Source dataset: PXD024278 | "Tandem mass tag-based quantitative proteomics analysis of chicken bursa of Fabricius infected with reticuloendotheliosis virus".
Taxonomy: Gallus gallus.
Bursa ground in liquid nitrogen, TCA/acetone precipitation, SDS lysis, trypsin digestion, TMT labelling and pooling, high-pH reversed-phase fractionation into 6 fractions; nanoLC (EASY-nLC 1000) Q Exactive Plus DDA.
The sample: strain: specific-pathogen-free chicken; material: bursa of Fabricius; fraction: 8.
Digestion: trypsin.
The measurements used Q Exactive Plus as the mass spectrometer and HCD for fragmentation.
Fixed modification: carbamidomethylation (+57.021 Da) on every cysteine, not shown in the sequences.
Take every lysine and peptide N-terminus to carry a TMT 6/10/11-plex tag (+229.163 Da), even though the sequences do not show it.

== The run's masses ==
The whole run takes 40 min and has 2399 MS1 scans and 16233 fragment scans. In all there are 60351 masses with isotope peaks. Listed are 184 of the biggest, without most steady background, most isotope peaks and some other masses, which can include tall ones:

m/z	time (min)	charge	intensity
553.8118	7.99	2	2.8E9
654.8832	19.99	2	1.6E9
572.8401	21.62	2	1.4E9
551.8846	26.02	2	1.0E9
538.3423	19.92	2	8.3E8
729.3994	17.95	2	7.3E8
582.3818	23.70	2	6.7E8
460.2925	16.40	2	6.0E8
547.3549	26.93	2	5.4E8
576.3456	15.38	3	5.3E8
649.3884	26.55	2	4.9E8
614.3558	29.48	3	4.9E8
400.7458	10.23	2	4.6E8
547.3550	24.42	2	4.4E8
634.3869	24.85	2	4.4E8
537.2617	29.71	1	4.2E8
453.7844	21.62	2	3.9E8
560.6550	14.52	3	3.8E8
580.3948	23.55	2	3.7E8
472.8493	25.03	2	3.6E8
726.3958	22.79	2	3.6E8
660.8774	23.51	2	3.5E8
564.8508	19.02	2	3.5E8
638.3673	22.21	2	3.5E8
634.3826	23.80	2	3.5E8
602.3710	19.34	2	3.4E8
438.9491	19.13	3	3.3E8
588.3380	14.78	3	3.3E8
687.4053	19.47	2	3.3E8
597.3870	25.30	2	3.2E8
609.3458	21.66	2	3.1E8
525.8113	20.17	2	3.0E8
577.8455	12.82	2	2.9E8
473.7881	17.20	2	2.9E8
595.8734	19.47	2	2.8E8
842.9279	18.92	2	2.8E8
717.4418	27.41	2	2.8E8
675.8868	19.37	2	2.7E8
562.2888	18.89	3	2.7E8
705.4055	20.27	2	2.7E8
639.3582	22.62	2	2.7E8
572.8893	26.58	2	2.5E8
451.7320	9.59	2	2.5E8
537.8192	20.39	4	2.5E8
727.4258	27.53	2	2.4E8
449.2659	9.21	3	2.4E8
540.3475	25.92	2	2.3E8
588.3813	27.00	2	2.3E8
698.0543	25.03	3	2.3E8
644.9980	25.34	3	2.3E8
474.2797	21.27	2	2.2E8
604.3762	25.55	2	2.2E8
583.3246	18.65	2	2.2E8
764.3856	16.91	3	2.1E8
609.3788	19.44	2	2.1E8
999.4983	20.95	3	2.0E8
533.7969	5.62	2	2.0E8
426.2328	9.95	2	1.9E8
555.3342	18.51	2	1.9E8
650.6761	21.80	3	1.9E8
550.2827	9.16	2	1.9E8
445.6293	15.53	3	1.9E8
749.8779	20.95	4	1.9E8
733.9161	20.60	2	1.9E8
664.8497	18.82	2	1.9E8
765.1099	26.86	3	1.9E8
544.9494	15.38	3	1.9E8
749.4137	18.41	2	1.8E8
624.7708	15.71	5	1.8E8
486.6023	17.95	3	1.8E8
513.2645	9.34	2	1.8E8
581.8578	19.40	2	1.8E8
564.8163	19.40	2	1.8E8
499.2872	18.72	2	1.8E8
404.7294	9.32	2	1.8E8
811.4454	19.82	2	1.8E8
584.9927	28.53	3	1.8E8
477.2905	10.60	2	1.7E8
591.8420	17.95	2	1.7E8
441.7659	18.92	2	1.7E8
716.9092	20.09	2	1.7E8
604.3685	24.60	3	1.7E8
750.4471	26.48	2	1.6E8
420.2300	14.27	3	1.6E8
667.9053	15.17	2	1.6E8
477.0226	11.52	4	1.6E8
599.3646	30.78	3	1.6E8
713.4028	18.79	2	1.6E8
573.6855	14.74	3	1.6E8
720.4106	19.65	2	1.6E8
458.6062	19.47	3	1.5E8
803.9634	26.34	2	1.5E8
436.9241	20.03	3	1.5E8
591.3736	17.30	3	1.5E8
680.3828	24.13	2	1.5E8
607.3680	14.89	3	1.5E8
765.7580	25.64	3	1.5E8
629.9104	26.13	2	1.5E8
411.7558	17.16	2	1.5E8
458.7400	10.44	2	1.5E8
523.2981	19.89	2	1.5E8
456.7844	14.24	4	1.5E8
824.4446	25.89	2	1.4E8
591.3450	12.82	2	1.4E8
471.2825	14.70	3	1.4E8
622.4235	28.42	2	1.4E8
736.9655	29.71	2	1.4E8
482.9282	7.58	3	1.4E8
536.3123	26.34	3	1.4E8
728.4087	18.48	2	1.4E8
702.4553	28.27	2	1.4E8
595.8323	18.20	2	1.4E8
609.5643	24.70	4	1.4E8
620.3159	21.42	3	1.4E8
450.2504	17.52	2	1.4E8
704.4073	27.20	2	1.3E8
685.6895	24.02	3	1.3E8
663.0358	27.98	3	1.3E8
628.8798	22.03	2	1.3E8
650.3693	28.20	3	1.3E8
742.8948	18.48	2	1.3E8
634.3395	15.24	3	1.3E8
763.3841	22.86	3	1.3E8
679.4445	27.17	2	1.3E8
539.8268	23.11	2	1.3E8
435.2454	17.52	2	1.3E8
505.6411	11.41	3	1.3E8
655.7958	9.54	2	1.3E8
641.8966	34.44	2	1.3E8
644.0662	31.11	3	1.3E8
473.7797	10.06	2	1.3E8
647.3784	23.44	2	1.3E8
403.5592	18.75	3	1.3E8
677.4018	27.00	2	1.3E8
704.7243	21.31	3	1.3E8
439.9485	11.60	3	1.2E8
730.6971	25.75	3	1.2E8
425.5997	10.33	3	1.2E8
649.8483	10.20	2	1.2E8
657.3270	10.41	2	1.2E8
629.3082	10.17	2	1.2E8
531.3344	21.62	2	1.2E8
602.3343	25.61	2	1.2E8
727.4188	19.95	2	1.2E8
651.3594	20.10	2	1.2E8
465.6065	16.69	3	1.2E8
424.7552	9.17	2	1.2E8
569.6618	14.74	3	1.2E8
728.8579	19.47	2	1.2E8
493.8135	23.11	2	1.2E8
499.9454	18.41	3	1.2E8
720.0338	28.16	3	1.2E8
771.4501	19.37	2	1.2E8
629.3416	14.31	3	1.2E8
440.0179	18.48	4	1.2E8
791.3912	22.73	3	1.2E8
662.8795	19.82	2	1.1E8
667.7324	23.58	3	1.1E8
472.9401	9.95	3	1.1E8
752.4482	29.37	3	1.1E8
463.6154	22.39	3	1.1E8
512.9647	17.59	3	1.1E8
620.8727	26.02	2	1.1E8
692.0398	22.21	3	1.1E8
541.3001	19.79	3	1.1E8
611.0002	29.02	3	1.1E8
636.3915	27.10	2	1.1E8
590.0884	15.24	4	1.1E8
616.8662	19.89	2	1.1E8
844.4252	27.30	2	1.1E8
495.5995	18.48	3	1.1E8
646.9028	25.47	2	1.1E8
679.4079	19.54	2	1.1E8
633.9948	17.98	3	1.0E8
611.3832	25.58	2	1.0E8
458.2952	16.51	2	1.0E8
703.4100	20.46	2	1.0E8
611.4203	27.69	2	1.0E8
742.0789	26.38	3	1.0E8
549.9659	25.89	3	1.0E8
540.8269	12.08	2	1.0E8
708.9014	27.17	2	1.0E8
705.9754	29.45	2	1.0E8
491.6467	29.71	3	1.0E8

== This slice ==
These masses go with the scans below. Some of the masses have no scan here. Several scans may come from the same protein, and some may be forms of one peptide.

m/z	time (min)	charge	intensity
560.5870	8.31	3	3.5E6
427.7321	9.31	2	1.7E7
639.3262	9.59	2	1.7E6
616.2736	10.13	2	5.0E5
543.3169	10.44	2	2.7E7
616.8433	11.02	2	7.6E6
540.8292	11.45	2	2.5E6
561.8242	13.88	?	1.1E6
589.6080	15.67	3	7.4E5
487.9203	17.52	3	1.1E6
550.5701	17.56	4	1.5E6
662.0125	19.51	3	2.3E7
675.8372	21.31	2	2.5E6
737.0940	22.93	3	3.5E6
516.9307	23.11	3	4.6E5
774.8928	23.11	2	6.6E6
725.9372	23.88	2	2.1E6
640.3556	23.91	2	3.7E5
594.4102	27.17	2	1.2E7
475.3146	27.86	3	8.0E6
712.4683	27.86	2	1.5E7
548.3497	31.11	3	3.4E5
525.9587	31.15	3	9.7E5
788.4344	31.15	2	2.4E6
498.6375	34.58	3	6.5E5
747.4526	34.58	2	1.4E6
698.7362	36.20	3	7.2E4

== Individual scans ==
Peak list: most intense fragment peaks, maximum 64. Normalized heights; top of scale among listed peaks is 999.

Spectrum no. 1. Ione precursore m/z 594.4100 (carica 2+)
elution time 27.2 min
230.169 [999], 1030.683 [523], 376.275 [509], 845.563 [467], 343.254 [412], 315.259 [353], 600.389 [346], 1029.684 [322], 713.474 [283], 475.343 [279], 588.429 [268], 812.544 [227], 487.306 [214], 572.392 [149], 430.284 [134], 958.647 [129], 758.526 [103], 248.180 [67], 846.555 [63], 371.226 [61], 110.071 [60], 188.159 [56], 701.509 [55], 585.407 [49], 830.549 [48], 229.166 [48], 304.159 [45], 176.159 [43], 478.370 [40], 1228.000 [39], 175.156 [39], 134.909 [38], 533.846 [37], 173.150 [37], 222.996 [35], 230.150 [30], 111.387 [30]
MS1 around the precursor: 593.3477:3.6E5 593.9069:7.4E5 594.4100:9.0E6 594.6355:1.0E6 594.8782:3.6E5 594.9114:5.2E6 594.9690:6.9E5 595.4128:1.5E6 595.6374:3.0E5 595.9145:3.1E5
Best hit: ISGILVK [0.99]
Source protein: Cleavage and polyadenylation specificity factor subunit 3 (CPSF3, A0A8V0XIQ7)
Fragment matches: {"intact tag": 230.169, "y1": 376.275, "y6": 845.563, "b1": 343.254, "a1": 315.259, "b4": 600.389, "b5": 713.474, "y2": 475.343, "y3": 588.429, "b6": 812.544, "b3": 487.306, "a4": 572.392, "b2": 430.284, "y5": 758.526, "int. SGIL": 371.226, "y4": 701.509, "prec-H2O²⁺": 585.407}

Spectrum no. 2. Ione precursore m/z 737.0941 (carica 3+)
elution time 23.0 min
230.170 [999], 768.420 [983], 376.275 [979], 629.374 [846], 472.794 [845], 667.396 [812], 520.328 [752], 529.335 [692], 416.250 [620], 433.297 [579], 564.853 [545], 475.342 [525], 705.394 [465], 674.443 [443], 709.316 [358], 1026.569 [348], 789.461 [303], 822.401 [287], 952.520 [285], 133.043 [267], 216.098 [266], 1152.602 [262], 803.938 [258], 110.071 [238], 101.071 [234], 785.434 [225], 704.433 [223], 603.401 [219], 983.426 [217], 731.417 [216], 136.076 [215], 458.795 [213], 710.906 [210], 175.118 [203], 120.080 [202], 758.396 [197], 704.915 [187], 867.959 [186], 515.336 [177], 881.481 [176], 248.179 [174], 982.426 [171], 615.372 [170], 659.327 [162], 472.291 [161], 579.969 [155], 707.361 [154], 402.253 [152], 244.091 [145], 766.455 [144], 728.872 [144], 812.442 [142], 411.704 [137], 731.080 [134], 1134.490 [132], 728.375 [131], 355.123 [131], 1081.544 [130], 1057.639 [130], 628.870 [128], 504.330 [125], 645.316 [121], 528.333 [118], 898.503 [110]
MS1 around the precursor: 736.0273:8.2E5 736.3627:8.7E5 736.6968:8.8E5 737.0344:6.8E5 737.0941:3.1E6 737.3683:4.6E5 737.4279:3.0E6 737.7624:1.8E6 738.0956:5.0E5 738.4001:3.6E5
Best hit: DKEIIAEYDAQVK [0.99]
Source protein: SLIT-ROBO Rho GTPase-activating protein 3 (SRGAP3, A0A1D5PJ10)
Fragment matches: {"intact tag": 230.170, "b9²⁺": 768.420, "y1": 376.275, "b7²⁺": 629.374, "b4²⁺": 472.794, "b5-H2O²⁺": 520.328, "b5²⁺": 529.335, "b3²⁺": 416.250, "b6²⁺": 564.853, "y2": 475.342, "y4": 674.443, "y5": 789.461, "y6": 952.520, "y8": 1152.602, "b10²⁺": 803.938, "Q immonium": 101.071, "y3": 603.401, "prec-NH3³⁺": 731.417, "Y immonium": 136.076, "b8²⁺": 710.906, "b11²⁺": 867.959}

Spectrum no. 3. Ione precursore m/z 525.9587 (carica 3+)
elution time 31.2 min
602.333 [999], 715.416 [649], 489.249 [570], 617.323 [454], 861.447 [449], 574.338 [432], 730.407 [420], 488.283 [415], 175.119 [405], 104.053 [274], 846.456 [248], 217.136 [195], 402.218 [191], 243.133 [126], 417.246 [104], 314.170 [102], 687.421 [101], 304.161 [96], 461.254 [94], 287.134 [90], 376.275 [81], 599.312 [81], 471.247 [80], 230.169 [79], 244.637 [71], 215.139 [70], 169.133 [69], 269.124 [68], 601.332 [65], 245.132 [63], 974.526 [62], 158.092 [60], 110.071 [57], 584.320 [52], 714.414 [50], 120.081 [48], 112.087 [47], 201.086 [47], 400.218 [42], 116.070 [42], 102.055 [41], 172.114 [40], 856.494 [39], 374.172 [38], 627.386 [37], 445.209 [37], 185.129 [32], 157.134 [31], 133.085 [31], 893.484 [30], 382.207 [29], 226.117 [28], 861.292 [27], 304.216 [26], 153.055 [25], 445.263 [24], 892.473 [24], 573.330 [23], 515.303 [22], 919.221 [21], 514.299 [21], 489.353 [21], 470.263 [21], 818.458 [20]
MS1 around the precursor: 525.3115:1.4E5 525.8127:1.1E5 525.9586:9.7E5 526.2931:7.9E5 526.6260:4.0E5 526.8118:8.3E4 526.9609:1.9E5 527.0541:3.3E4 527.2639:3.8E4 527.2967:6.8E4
Best hit: GN(deam)SIIMLEALER [0.98]
Source protein: Small nuclear ribonucleoprotein G (SNRPGP15, E1C8V9)
Fragment matches: {"b4": 602.333, "b5": 715.416, "b3": 489.249, "y5": 617.323, "y7": 861.447, "a4": 574.338, "y6": 730.407, "y4": 488.283, "y1": 175.119, "M immonium": 104.053, "b6": 846.456, "int. IM-CO": 217.136, "b2": 402.218, "int. LE": 243.133, "y3": 417.246, "int. LEA": 314.170, "a5": 687.421, "y2": 304.161, "a3": 461.254, "y2-NH3": 287.134, "y5-H2O": 599.312, "intact tag": 230.169, "int. LE-CO": 215.139, "int. IM": 245.132, "y8": 974.526, "y1-NH3": 158.092, "b4-H2O": 584.320, "R-NH3 immonium": 112.087, "int. EA": 201.086, "y3-NH3": 400.218, "E immonium": 102.055, "int. MLE": 374.172, "int. MLEA": 445.209, "int. AL": 185.129, "int. AL-CO": 157.134, "a6": 818.458}

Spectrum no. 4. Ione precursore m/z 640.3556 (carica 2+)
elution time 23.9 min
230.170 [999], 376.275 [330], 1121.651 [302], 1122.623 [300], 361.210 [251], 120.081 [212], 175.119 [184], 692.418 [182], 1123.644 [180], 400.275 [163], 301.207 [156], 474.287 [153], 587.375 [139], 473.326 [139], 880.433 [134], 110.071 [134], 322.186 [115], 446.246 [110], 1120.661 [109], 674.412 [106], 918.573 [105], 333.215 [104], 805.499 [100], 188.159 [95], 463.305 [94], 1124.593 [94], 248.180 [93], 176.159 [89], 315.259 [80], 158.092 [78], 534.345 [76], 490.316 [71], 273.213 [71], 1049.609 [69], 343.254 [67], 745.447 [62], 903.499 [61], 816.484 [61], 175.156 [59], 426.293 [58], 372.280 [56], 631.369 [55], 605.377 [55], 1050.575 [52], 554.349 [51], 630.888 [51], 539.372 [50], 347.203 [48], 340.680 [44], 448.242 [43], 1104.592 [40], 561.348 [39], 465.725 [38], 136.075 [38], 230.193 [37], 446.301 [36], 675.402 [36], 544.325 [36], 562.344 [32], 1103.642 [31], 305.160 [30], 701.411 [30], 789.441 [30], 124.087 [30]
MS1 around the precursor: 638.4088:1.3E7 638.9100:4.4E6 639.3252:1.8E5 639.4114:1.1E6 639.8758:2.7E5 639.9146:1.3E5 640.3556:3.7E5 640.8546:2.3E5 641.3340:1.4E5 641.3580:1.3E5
Best hit: AVPGFQEFR [0.80]
Source protein: RING-type E3 ubiquitin transferase (RNF213, A0A8V1ALH0), if the peptide is right
Fragment matches: {"intact tag": 230.170, "F immonium": 120.081, "y1": 175.119, "b2": 400.275, "b1": 301.207, "y7": 880.433, "y2": 322.186, "y1-NH3": 158.092, "a1": 273.213, "a2": 372.280, "b4": 554.349, "y2-NH3": 305.160, "b5": 701.411}

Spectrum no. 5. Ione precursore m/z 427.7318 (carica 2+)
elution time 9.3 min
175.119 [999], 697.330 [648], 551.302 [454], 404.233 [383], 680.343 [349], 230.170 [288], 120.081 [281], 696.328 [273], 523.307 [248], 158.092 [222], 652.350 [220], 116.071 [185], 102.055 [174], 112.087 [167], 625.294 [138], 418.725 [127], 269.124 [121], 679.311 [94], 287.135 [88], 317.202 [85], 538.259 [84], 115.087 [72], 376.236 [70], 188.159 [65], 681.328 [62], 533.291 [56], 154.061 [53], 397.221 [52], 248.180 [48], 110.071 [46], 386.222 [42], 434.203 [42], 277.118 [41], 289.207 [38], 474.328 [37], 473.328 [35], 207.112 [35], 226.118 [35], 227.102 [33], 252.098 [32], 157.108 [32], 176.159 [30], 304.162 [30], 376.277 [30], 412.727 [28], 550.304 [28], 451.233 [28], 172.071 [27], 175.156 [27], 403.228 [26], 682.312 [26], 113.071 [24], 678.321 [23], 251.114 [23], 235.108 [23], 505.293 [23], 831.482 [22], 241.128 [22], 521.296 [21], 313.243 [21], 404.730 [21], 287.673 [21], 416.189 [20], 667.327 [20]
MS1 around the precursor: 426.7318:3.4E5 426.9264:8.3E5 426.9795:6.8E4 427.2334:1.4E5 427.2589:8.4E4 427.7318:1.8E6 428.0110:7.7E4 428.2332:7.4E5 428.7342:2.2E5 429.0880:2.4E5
Best hit: unassigned

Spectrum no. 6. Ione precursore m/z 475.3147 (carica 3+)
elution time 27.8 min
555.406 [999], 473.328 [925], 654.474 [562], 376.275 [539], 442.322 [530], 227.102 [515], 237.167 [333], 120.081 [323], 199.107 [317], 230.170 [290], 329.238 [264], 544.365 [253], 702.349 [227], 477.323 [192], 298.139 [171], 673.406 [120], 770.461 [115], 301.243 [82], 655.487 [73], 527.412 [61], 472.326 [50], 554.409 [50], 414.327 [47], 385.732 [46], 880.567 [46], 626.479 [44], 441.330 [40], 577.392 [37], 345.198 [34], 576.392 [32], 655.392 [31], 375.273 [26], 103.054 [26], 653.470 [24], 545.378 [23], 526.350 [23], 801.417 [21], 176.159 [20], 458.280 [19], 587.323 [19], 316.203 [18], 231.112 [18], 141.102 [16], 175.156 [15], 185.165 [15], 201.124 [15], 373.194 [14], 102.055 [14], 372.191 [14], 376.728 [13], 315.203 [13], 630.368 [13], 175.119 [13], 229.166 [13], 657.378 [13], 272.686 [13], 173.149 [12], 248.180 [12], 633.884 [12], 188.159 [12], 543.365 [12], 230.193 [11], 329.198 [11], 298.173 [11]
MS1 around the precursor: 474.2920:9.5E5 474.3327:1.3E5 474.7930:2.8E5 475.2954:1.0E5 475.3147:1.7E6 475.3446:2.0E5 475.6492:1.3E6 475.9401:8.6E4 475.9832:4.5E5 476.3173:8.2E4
Best hit: VILALDPPK [0.85]
Source protein: Protein FAM210A (FAM210A, Q5ZML6)
Fragment matches: {"b3": 555.406, "y2": 473.328, "y1": 376.275, "b2": 442.322, "y2²⁺": 237.167, "intact tag": 230.170, "b1": 329.238, "a1": 301.243, "a3": 527.412, "a2": 414.327}

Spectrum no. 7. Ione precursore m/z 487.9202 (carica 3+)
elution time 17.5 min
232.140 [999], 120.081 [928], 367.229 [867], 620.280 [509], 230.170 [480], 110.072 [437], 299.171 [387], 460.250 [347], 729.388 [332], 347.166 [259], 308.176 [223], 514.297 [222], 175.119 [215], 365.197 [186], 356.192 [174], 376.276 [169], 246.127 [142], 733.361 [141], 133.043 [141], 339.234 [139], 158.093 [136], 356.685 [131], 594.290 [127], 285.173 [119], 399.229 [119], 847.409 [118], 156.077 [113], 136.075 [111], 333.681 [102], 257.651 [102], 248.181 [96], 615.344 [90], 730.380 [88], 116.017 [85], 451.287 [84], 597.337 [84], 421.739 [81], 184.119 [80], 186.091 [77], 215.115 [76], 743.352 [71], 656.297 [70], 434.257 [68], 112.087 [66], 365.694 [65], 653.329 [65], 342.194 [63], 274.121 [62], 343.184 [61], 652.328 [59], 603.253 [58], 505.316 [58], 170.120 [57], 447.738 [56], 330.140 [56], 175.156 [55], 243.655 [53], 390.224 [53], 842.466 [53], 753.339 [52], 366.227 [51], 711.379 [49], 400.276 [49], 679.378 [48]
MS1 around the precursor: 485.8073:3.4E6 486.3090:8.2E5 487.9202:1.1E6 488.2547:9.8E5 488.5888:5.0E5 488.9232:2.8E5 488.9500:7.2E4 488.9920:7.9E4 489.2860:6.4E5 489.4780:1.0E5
Best hit: HFTNLCLN(deam)GR [0.99]
Source protein: Fibrillin 3 (FBN3, A0A8V1AI65)
Fragment matches: {"y2": 232.140, "F immonium": 120.081, "b1": 367.229, "y5": 620.280, "intact tag": 230.170, "H immonium": 110.072, "b3-H2O²⁺": 299.171, "y4": 460.250, "b4": 729.388, "y3": 347.166, "b3²⁺": 308.176, "b2": 514.297, "y1": 175.119, "b4²⁺": 365.197, "b4-H2O²⁺": 356.192, "int. LC-CO": 246.127, "y6": 733.361, "C(cam) immonium": 133.043, "a1": 339.234, "y1-NH3": 158.093, "b4-NH3²⁺": 356.685, "y7": 847.409, "b2²⁺": 257.651, "b3": 615.344, "b3-H2O": 597.337, "b5²⁺": 421.739, "b1²⁺": 184.119, "y2-NH3": 215.115, "R-NH3 immonium": 112.087, "int. LC": 274.121, "y5-NH3": 603.253, "y3-NH3": 330.140, "b5": 842.466, "b4-H2O": 711.379}

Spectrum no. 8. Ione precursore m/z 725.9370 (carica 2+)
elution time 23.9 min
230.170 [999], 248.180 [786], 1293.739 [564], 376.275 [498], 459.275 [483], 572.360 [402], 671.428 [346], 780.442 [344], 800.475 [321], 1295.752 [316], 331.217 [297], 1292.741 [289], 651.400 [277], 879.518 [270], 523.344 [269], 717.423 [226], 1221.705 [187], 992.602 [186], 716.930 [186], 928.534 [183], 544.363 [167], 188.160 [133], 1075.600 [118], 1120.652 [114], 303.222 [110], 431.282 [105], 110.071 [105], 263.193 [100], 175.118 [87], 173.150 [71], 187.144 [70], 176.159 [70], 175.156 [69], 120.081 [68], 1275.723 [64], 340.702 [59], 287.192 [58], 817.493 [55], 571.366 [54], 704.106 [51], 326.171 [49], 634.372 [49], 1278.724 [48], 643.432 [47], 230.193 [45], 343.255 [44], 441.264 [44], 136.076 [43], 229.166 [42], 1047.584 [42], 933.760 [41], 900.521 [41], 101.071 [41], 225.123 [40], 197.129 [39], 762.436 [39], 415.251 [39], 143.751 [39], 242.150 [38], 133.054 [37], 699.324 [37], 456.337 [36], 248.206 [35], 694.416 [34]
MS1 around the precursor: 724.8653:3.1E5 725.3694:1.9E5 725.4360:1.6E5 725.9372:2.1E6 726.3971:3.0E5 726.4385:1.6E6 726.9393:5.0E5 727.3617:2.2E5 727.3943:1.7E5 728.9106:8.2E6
Best hit: TQLVEQFK [0.99]
Source protein: SLIT-ROBO Rho GTPase-activating protein 3 (SRGAP3, A0A1D5PJ10)
Fragment matches: {"intact tag": 230.170, "y1": 376.275, "b2": 459.275, "b3": 572.360, "b4": 671.428, "y4": 780.442, "b5": 800.475, "b1": 331.217, "y3": 651.400, "y5": 879.518, "y2": 523.344, "prec-NH3²⁺": 717.423, "y6": 992.602, "prec-H2O²⁺": 716.930, "b6": 928.534, "a3": 544.363, "b7": 1075.600, "y7": 1120.652, "a1": 303.222, "a2": 431.282, "F immonium": 120.081, "y3-NH3": 634.372, "a4": 643.432, "b2-H2O": 441.264, "Q immonium": 101.071, "y4-H2O": 762.436, "int. QL": 242.150}

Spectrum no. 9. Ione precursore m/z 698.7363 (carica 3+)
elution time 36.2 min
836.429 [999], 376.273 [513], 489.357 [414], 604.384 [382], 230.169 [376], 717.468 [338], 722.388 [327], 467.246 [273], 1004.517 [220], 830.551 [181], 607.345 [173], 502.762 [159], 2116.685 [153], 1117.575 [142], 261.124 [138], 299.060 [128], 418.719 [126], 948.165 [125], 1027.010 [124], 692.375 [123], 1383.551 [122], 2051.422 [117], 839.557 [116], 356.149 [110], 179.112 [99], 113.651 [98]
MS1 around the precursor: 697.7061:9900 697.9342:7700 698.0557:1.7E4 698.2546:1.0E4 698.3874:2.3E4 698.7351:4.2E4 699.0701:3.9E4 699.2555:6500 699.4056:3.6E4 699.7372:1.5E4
Best hit: SYLENPALM(ox)LLDLK [0.99]
Source protein: Dihydrolipoamide acetyltransferase component of pyruvate dehydrogenase complex (DBT, A0A8V1A234)
Fragment matches: {"b5": 836.429, "y1": 376.273, "y2": 489.357, "y3": 604.384, "intact tag": 230.169, "y4": 717.468, "b4": 722.388, "b7": 1004.517, "y5": 830.551, "int. LM(ox)": 261.124}

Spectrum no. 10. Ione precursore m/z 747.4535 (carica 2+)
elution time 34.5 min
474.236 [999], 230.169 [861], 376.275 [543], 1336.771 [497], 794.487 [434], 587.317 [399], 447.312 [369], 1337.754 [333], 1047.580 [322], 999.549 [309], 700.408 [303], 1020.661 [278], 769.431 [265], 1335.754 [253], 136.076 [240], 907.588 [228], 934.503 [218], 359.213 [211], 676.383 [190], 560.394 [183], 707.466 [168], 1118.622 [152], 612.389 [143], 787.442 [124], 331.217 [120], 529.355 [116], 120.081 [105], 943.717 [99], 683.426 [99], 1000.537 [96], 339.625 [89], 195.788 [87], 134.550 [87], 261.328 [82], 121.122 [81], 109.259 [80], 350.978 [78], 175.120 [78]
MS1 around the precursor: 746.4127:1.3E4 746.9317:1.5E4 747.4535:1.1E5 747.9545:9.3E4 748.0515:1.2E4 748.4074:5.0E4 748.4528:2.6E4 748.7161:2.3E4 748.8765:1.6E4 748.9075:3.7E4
Best hit: EDILSFLAK [0.99]
Source protein: Dihydrolipoamide acetyltransferase component of pyruvate dehydrogenase complex (DBT, A0A8V1A234)
Fragment matches: {"b2": 474.236, "intact tag": 230.169, "y1": 376.275, "y5": 794.487, "b3": 587.317, "y2": 447.312, "b7": 1047.580, "b4": 700.408, "y7": 1020.661, "b5-H2O": 769.431, "y6": 907.588, "b6": 934.503, "b1": 359.213, "y3": 560.394, "y4": 707.466, "b8": 1118.622, "b5": 787.442, "a1": 331.217, "F immonium": 120.081}

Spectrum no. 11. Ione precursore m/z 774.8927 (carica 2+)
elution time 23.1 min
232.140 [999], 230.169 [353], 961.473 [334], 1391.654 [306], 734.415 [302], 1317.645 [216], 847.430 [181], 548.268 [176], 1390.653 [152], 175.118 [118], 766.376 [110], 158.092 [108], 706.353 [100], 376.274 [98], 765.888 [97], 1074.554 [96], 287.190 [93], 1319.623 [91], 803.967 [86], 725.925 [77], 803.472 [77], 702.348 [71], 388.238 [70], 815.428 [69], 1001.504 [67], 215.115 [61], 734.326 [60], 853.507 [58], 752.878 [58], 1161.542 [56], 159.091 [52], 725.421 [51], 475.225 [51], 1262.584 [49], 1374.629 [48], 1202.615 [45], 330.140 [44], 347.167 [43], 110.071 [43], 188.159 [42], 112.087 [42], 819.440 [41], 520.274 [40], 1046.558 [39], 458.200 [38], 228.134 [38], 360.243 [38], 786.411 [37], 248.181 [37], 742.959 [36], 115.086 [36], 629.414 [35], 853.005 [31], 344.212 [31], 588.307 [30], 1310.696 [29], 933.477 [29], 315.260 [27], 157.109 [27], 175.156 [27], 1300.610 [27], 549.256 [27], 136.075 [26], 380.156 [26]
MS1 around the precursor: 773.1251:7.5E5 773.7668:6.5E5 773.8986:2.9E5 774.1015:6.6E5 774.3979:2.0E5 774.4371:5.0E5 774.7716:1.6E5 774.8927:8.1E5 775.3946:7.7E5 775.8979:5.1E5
Best hit: GTCWLNIQDGR [0.99]
Source protein: Fibrillin 3 (FBN3, A0A8V1AI65)
Fragment matches: {"y2": 232.140, "intact tag": 230.169, "b6": 961.473, "b9": 1317.645, "b5": 847.430, "b3": 548.268, "y1": 175.118, "prec-NH3²⁺": 766.376, "y1-NH3": 158.092, "prec-H2O²⁺": 765.888, "b7": 1074.554, "b1": 287.190, "y6": 702.348, "b2": 388.238, "y7": 815.428, "y8": 1001.504, "y2-NH3": 215.115, "y9": 1161.542, "W immonium": 159.091, "y4": 475.225, "y10": 1262.584, "b8": 1202.615, "y3-NH3": 330.140, "y3": 347.167, "R-NH3 immonium": 112.087, "a5": 819.440, "a3": 520.274, "a7": 1046.558, "y4-NH3": 458.200, "int. LN": 228.134, "a2": 360.243, "y5": 588.307, "a6": 933.477, "y1-H2O": 157.109, "b9-NH3": 1300.610}

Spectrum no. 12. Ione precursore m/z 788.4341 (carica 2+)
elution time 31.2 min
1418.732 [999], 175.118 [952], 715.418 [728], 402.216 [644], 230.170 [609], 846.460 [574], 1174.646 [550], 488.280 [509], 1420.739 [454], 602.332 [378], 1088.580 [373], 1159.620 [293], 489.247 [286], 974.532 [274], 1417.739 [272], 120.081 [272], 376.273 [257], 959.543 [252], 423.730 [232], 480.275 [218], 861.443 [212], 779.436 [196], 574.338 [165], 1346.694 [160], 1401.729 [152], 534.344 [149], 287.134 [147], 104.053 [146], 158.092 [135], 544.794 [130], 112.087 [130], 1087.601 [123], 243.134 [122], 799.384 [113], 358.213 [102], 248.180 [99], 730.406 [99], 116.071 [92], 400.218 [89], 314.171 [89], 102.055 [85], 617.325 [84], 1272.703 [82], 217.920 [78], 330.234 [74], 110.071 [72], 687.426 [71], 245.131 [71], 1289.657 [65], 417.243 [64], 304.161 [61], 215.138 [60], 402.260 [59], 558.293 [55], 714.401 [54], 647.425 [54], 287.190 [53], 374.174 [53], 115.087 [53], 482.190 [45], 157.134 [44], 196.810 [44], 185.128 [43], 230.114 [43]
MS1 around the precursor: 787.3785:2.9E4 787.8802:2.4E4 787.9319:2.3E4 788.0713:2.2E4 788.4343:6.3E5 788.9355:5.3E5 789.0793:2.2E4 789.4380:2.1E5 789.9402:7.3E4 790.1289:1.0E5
Same neutral mass as scan 3, at another charge and at about the same time. Recurring here: scan 3's y1, y2, y3, y4, y5, y6, y7 and y8.
Best hit: GN(deam)SIIMLEALER [0.99]
Source protein: Small nuclear ribonucleoprotein G (SNRPGP15, E1C8V9)
Fragment matches: {"y1": 175.118, "b5": 715.418, "b2": 402.216, "intact tag": 230.170, "b6": 846.460, "y10": 1174.646, "y4": 488.280, "b4": 602.332, "b8": 1088.580, "b9": 1159.620, "b3": 489.247, "y8": 974.532, "b7": 959.543, "y7": 861.443, "prec-H2O²⁺": 779.436, "a4": 574.338, "b11": 1401.729, "y2-NH3": 287.134, "M immonium": 104.053, "y1-NH3": 158.092, "R-NH3 immonium": 112.087, "y9": 1087.601, "int. LE": 243.134, "int. IIM": 358.213, "y6": 730.406, "y3-NH3": 400.218, "int. LEA": 314.171, "E immonium": 102.055, "y5": 617.325, "b10": 1272.703, "a5": 687.426, "int. IM": 245.131, "y11": 1289.657, "y3": 417.243, "y2": 304.161, "int. LE-CO": 215.138, "b1": 287.190, "int. MLE": 374.174, "int. AL-CO": 157.134, "int. AL": 185.128}

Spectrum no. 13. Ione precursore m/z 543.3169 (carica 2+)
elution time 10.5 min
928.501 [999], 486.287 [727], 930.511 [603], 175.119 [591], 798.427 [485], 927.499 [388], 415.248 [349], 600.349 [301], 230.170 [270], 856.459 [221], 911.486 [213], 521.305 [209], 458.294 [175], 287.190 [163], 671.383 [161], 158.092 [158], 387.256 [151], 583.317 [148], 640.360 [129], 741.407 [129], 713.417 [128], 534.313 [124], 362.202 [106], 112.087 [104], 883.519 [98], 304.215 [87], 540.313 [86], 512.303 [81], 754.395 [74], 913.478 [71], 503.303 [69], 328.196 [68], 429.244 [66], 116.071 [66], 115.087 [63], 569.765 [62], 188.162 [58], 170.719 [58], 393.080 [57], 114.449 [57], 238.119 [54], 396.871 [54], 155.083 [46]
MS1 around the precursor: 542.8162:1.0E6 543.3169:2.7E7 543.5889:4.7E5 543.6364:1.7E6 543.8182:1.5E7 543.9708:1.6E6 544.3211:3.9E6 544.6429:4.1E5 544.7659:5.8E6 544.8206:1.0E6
Best hit: GQAPGTGLR [0.99]
Source protein: Adenylate kinase 2, mitochondrial (AK2, A0A8V0Z310)
Fragment matches: {"b3": 486.287, "y1": 175.119, "b7": 798.427, "b2": 415.248, "y6": 600.349, "intact tag": 230.170, "a3": 458.294, "b1": 287.190, "y7": 671.383, "y1-NH3": 158.092, "a2": 387.256, "y6-NH3": 583.317, "b5": 640.360, "b6": 741.407, "a6": 713.417, "prec-H2O²⁺": 534.313, "R-NH3 immonium": 112.087, "y3-NH3": 328.196, "y4-NH3": 429.244, "int. PG": 155.083}

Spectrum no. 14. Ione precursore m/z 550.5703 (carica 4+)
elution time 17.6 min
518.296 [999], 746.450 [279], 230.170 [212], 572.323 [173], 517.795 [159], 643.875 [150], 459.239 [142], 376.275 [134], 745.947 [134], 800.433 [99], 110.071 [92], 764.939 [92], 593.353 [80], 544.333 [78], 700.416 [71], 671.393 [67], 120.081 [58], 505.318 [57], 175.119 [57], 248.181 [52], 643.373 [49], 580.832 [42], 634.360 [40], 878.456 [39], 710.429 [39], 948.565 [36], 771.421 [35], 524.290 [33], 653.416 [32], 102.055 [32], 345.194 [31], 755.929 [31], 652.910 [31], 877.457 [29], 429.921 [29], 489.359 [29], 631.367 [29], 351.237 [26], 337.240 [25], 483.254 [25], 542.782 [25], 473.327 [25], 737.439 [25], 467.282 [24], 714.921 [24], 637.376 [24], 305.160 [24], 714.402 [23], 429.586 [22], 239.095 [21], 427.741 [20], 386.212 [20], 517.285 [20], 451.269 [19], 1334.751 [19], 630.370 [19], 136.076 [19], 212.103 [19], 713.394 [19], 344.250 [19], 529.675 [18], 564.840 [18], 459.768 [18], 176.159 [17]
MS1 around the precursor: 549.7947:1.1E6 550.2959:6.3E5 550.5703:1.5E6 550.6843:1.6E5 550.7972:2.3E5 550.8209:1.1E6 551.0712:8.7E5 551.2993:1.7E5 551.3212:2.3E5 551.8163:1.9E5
Best hit: DNIVEITGKHEEK [0.99]
Source protein: Heat shock protein beta-1 (HSPB1, Q00649)
Fragment matches: {"intact tag": 230.170, "b3": 572.323, "y7²⁺": 643.875, "b2": 459.239, "y1": 376.275, "b5": 800.433, "H immonium": 110.071, "y9²⁺": 764.939, "y6²⁺": 593.353, "a3": 544.333, "y8²⁺": 700.416, "b4": 671.393, "y2": 505.318, "y3": 634.360, "y4": 771.421, "E immonium": 102.055, "b1": 345.194, "y9-H2O²⁺": 755.929, "y7³⁺ isotope": 429.921, "y8³⁺": 467.282, "b9²⁺": 714.921, "y7³⁺": 429.586, "y4²⁺": 386.212, "y5²⁺": 564.840}

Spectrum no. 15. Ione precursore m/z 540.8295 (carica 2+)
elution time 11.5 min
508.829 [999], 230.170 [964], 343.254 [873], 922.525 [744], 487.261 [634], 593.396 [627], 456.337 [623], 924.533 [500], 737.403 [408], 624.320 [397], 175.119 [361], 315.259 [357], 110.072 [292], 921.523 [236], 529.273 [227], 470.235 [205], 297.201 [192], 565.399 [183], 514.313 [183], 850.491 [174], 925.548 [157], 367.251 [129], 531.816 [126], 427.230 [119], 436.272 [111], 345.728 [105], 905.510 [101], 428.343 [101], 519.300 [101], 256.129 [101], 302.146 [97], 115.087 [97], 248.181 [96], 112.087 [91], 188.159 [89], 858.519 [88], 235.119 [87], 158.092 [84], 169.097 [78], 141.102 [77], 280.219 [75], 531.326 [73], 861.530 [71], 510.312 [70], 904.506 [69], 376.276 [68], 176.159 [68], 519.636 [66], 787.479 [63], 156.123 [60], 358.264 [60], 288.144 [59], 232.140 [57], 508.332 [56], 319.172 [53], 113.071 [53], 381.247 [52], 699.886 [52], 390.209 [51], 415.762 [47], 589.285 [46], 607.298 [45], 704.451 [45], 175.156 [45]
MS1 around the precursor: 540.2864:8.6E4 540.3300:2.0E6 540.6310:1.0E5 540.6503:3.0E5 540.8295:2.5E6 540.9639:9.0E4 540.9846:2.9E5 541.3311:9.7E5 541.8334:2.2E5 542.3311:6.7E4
Best hit: LIHPASGR at M+1 [0.99]
Source protein: Adenylate kinase 2, mitochondrial (AK2, A0A8V0Z310)
Fragment matches: {"intact tag": 230.170, "b1": 343.254, "y5": 487.261, "b3": 593.396, "b2": 456.337, "y7": 737.403, "y6": 624.320, "y1": 175.119, "a1": 315.259, "H immonium": 110.072, "y5-NH3": 470.235, "a3": 565.399, "prec-NH3²⁺": 531.816, "b4²⁺": 345.728, "a2": 428.343, "int. PAS": 256.129, "y3-NH3": 302.146, "R-NH3 immonium": 112.087, "int. HP": 235.119, "y1-NH3": 158.092, "int. PA": 169.097, "int. PA-CO": 141.102, "prec-H2O²⁺": 531.326, "y2": 232.140, "y3": 319.172, "b5²⁺": 381.247, "y4": 390.209, "y6-NH3": 607.298}

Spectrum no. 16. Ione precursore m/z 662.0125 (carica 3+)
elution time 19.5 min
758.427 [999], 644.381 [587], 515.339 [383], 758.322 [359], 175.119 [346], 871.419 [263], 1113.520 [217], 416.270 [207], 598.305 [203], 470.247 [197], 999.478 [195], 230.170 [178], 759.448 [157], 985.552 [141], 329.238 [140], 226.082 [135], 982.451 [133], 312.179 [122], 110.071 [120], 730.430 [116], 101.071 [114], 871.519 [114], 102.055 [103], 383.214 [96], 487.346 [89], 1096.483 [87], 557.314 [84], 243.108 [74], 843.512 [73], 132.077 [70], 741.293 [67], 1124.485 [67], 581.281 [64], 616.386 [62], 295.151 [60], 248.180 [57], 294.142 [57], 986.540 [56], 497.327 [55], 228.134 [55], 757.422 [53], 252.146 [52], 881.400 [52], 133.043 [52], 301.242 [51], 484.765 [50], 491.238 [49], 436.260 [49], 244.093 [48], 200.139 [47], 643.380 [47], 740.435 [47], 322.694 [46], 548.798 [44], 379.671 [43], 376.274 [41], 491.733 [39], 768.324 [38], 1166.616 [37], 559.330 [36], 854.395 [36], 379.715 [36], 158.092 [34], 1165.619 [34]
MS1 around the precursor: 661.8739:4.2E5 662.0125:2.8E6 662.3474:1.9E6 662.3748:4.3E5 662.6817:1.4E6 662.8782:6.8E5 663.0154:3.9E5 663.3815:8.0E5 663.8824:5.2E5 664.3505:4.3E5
Best hit: VSVENINQLCQSAHR [0.99]
Source protein: Anamorsin (CIAPIN1, Q5ZJA2)
Fragment matches: {"b5": 758.427, "b4": 644.381, "b3": 515.339, "y1": 175.119, "y7": 871.419, "y9": 1113.520, "b2": 416.270, "y5": 598.305, "y4": 470.247, "y8": 999.478, "intact tag": 230.170, "b7": 985.552, "b1": 329.238, "int. EN-H2O": 226.082, "y8-NH3": 982.451, "y2": 312.179, "H immonium": 110.071, "a5": 730.430, "Q immonium": 101.071, "E immonium": 102.055, "y3": 383.214, "a3": 487.346, "int. NQ": 243.108, "y5-NH3": 581.281, "a4": 616.386, "y2-NH3": 295.151, "b3-H2O": 497.327, "int. NI": 228.134, "C(cam) immonium": 133.043, "a1": 301.242, "y8-H2O²⁺": 491.238, "int. EN": 244.093, "int. NI-CO": 200.139, "y6²⁺": 379.671, "y8-NH3²⁺": 491.733, "y7-NH3": 854.395, "y1-NH3": 158.092}

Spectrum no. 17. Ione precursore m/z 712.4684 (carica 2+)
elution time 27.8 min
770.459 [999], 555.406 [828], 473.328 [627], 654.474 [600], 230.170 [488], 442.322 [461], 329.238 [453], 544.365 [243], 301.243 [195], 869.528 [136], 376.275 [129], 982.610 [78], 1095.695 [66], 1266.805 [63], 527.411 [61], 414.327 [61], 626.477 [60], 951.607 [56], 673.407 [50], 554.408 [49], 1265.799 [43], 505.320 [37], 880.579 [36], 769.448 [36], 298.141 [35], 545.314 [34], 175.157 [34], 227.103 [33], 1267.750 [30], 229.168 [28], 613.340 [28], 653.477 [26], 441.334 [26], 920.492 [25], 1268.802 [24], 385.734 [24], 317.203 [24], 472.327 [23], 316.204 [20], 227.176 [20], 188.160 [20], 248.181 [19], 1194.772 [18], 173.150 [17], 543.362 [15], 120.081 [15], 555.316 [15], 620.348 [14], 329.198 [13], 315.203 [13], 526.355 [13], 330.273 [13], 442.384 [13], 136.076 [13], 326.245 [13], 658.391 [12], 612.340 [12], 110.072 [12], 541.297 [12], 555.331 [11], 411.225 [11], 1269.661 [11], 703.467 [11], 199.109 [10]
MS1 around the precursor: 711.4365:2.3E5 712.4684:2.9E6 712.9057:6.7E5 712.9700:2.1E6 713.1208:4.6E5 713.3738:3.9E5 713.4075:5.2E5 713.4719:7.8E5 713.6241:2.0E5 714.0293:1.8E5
The same neutral mass as scan 6, at another charge and at about the same time. Recurring here: that scan's b1, b2, b3, y1 and y2.
Best hit: VILALDPPK [0.95]
Source protein: Protein FAM210A (FAM210A, Q5ZML6)
Fragment matches: {"b3": 555.406, "y2": 473.328, "intact tag": 230.170, "b2": 442.322, "b1": 329.238, "a1": 301.243, "y6": 869.528, "y1": 376.275, "y7": 982.610, "y8": 1095.695, "a3": 527.411, "a2": 414.327, "b7": 951.607, "int. IL": 227.176, "prec-H2O²⁺": 703.467}

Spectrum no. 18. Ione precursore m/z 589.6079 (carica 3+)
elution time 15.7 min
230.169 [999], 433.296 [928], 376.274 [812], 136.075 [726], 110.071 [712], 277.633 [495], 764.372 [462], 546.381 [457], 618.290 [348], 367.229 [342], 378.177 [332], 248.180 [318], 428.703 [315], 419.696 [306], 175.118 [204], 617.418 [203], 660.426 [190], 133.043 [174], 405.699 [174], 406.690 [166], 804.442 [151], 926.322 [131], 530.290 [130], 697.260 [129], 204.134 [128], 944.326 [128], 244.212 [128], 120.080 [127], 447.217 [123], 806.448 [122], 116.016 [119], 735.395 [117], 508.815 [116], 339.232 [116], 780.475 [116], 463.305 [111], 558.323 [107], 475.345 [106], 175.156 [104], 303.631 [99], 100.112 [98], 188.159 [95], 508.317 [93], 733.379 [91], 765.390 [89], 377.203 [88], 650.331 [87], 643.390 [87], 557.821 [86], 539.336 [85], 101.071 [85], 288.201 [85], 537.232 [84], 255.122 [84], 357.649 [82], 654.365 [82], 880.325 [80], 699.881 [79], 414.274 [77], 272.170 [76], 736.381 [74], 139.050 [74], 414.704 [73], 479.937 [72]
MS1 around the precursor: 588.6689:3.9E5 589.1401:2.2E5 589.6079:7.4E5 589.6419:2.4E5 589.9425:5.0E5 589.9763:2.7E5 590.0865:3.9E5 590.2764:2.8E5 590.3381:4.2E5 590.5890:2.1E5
Best hit: M(ox)CCCSYNIGK [0.98]
Source protein: Fibrillin 3 (FBN3, A0A8V1AI65)
Fragment matches: {"intact tag": 230.169, "y2": 433.296, "y1": 376.274, "Y immonium": 136.075, "y3": 546.381, "y4": 660.426, "C(cam) immonium": 133.043, "b5-H2O": 926.322, "b3": 697.260, "b5": 944.326, "y5-NH3": 806.448, "b1": 377.203, "y4-NH3": 643.390, "b2": 537.232, "b5-CH4SO": 880.325}

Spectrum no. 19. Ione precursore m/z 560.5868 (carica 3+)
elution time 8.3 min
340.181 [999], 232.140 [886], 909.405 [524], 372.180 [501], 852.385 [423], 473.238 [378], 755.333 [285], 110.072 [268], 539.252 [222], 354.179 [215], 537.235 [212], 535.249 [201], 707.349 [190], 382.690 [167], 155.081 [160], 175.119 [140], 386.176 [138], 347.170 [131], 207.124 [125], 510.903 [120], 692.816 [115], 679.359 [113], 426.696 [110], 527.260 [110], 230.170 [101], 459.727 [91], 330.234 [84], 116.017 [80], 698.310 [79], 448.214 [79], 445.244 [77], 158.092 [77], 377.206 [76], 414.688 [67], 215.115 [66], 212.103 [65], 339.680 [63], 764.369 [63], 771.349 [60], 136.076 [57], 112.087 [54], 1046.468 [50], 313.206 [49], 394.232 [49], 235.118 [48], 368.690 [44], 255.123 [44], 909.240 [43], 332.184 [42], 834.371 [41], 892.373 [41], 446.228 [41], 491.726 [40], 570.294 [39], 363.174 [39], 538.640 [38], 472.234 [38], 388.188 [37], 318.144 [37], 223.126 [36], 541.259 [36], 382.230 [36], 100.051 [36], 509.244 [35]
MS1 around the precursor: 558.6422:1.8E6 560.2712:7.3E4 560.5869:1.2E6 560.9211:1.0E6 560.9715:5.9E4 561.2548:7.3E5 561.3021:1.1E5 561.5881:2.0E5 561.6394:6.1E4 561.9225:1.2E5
Best hit: M(ox)CPHGPGYSTDGR [0.99]
Source protein: Fibrillin 3 (FBN3, A0A8V1AI65)
Fragment matches: {"y2": 232.140, "y9": 909.405, "y8": 852.385, "b2-CH4SO": 473.238, "y7": 755.333, "H immonium": 110.072, "prec-CH4SO³⁺": 539.252, "b2": 537.235, "y5": 535.249, "b4-CH4SO": 707.349, "int. GP": 155.081, "y1": 175.119, "b4²⁺": 386.176, "y3": 347.170, "int. PH-CO": 207.124, "y8²⁺": 426.696, "intact tag": 230.170, "y6": 698.310, "y4": 448.214, "y1-NH3": 158.092, "b1": 377.206, "b5²⁺": 414.688, "y2-NH3": 215.115, "int. GPG": 212.103, "b5-CH4SO": 764.369, "b4": 771.349, "Y immonium": 136.076, "R-NH3 immonium": 112.087, "y10": 1046.468, "int. PH": 235.118, "y8-H2O": 834.371, "y9-NH3": 892.373, "b7²⁺": 491.726, "b3-CH4SO": 570.294, "int. PGY": 318.144, "a2": 509.244}

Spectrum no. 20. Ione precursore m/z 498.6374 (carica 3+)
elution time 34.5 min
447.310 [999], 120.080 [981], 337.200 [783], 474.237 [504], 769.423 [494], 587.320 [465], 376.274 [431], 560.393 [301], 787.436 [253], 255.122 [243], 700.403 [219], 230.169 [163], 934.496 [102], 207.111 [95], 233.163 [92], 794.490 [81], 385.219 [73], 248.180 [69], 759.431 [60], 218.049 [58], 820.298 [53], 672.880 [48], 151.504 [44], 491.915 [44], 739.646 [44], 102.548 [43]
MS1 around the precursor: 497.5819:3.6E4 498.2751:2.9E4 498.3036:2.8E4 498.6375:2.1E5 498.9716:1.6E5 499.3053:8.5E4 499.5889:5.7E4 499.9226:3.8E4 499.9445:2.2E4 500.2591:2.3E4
Same neutral mass as scan 10, in a different charge state and at about the same time. The peaks in common include scan 10's b3, b4, b5, b6, y1, y2, y3 and y5.
Best hit: EDILSFLAK [0.99]
Source protein: Dihydrolipoamide acetyltransferase component of pyruvate dehydrogenase complex (DBT, A0A8V1A234)
Fragment matches: {"y2": 447.310, "F immonium": 120.080, "b2": 474.237, "b5-H2O": 769.423, "b3": 587.320, "y1": 376.274, "y3": 560.393, "b5": 787.436, "b4": 700.403, "intact tag": 230.169, "b6": 934.496, "y5": 794.490}

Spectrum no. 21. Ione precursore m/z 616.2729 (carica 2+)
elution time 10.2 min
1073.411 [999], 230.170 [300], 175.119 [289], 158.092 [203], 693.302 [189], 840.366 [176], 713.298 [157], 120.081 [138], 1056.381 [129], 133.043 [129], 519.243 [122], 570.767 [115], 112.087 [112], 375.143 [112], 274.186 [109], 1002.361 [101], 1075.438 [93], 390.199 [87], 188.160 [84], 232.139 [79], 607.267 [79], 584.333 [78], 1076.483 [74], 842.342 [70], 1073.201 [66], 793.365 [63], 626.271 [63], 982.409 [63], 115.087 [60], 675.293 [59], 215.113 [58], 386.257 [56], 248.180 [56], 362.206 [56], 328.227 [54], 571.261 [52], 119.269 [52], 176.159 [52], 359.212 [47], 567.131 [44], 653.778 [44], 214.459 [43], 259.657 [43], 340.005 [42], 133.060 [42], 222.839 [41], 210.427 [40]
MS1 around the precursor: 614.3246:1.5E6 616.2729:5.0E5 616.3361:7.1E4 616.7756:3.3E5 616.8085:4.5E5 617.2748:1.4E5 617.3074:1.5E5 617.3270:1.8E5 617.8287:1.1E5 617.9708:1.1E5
Best hit: no reliable match

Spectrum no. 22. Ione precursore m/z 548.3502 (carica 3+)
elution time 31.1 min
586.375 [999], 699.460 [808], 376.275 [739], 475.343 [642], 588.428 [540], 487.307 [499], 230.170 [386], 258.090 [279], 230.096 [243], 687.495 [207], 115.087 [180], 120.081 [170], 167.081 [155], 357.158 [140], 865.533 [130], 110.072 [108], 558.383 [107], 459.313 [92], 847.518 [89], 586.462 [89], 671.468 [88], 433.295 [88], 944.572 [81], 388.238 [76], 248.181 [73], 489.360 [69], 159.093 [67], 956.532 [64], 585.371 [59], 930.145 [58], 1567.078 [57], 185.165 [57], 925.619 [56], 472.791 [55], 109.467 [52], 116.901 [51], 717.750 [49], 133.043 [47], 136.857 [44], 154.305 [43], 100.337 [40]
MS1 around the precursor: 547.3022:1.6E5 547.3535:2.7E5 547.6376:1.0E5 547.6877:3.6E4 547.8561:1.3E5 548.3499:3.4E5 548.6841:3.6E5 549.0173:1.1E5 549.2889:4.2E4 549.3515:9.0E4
Best hit: TGVVLPCVLVK [0.99]
Source protein: Fanconi anemia complementation group B (FANCB, A0A8V0X9C3)
Fragment matches: {"b4": 586.375, "b5": 699.460, "y1": 376.275, "y2": 475.343, "y3": 588.428, "b3": 487.307, "intact tag": 230.170, "int. PC": 258.090, "int. PC-CO": 230.096, "y4": 687.495, "int. PCV": 357.158, "a4": 558.383, "a3": 459.313, "y5": 847.518, "a5": 671.468, "y6": 944.572, "b2": 388.238, "b7": 956.532, "y6²⁺": 472.791, "C(cam) immonium": 133.043}

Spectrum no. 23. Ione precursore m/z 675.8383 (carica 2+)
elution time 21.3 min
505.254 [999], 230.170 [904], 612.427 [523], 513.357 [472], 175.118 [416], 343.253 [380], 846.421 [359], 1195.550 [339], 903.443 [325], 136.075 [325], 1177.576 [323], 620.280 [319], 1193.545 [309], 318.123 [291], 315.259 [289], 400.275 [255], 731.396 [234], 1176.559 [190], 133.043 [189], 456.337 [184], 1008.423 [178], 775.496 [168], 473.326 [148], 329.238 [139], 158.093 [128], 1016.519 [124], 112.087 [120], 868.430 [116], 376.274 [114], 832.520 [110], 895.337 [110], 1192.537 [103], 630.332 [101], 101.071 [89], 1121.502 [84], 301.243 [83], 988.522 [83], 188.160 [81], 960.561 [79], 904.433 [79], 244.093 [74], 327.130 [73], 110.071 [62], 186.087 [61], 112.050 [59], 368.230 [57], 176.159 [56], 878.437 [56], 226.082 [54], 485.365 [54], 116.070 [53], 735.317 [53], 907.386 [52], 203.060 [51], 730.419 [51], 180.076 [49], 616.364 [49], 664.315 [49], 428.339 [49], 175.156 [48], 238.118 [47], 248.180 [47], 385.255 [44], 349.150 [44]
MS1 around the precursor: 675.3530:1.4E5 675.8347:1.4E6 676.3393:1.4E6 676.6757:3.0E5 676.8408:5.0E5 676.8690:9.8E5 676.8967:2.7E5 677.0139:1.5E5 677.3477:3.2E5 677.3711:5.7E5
Best hit: LLCDN(deam)GLCR [0.99]
Source protein: Fibrillin 3 (FBN3, A0A8V1AI65)
Fragment matches: {"y4": 505.254, "intact tag": 230.170, "y1": 175.118, "b1": 343.253, "b5": 846.421, "b6": 903.443, "y5": 620.280, "y2-NH3": 318.123, "a1": 315.259, "b4": 731.396, "b8": 1176.559, "C(cam) immonium": 133.043, "b2": 456.337, "y8": 1008.423, "y1-NH3": 158.093, "b7": 1016.519, "R-NH3 immonium": 112.087, "y7": 895.337, "b3": 616.364, "a2": 428.339}

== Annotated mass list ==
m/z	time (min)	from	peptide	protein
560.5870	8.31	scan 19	M(ox)CPHGPGYSTDGR	FBN3
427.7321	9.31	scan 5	unknown	-
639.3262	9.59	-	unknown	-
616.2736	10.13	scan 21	unknown	-
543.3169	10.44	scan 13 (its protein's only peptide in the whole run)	GQAPGTGLR	AK2 (rests on one peptide)
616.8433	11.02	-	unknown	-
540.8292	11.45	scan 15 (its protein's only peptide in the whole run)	LIHPASGR at M+1	AK2 (rests on one peptide)
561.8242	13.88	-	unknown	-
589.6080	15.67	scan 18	M(ox)CCCSYNIGK	FBN3
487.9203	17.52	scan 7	HFTNLCLN(deam)GR	FBN3
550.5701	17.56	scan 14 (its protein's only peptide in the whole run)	DNIVEITGKHEEK	HSPB1 (rests on one peptide)
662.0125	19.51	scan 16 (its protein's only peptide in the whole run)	VSVENINQLCQSAHR	CIAPIN1 (rests on one peptide)
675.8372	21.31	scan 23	LLCDN(deam)GLCR	FBN3
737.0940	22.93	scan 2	DKEIIAEYDAQVK	SRGAP3
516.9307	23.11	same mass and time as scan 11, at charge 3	GTCWLNIQDGR	FBN3
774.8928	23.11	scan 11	GTCWLNIQDGR	FBN3
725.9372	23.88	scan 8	TQLVEQFK	SRGAP3
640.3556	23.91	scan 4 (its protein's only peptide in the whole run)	AVPGFQEFR (uncertain)	RNF213, if the peptide is right (rests on one peptide)
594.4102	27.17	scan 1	ISGILVK	CPSF3
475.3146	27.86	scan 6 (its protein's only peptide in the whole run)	VILALDPPK	FAM210A (rests on one peptide)
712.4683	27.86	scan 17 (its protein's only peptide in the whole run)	VILALDPPK	FAM210A (rests on one peptide)
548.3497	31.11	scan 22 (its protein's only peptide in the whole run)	TGVVLPCVLVK	FANCB (rests on one peptide)
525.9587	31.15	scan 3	GN(deam)SIIMLEALER	SNRPGP15
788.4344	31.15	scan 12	GN(deam)SIIMLEALER	SNRPGP15
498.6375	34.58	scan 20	EDILSFLAK	DBT
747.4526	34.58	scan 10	EDILSFLAK	DBT
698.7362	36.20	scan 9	SYLENPALM(ox)LLDLK	DBT

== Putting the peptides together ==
- Scans 2 and 8: 2 peptides of SLIT-ROBO Rho GTPase-activating protein 3 (SRGAP3, A0A1D5PJ10). These scans cover residues 10-22 and 26-33 of its 1099 residues.
- Scans 7, 11, 18, 19 and 23: 5 peptides of Fibrillin 3 (FBN3, A0A8V1AI65). These scans cover residues 200-209, 519-527, 596-606, 1460-1469 and 2136-2148 of its 2611 residues.
- Scans 9, 10 and 20: 2 peptides of Dihydrolipoamide acetyltransferase component of pyruvate dehydrogenase complex (DBT, A0A8V1A234). These scans cover residues 264-272 and 539-552 of its 552 residues.
- Scans 13 and 15: 2 peptides of Adenylate kinase 2, mitochondrial (AK2, A0A8V0Z310). These scans cover residues 12-20 and 150-157 of its 246 residues.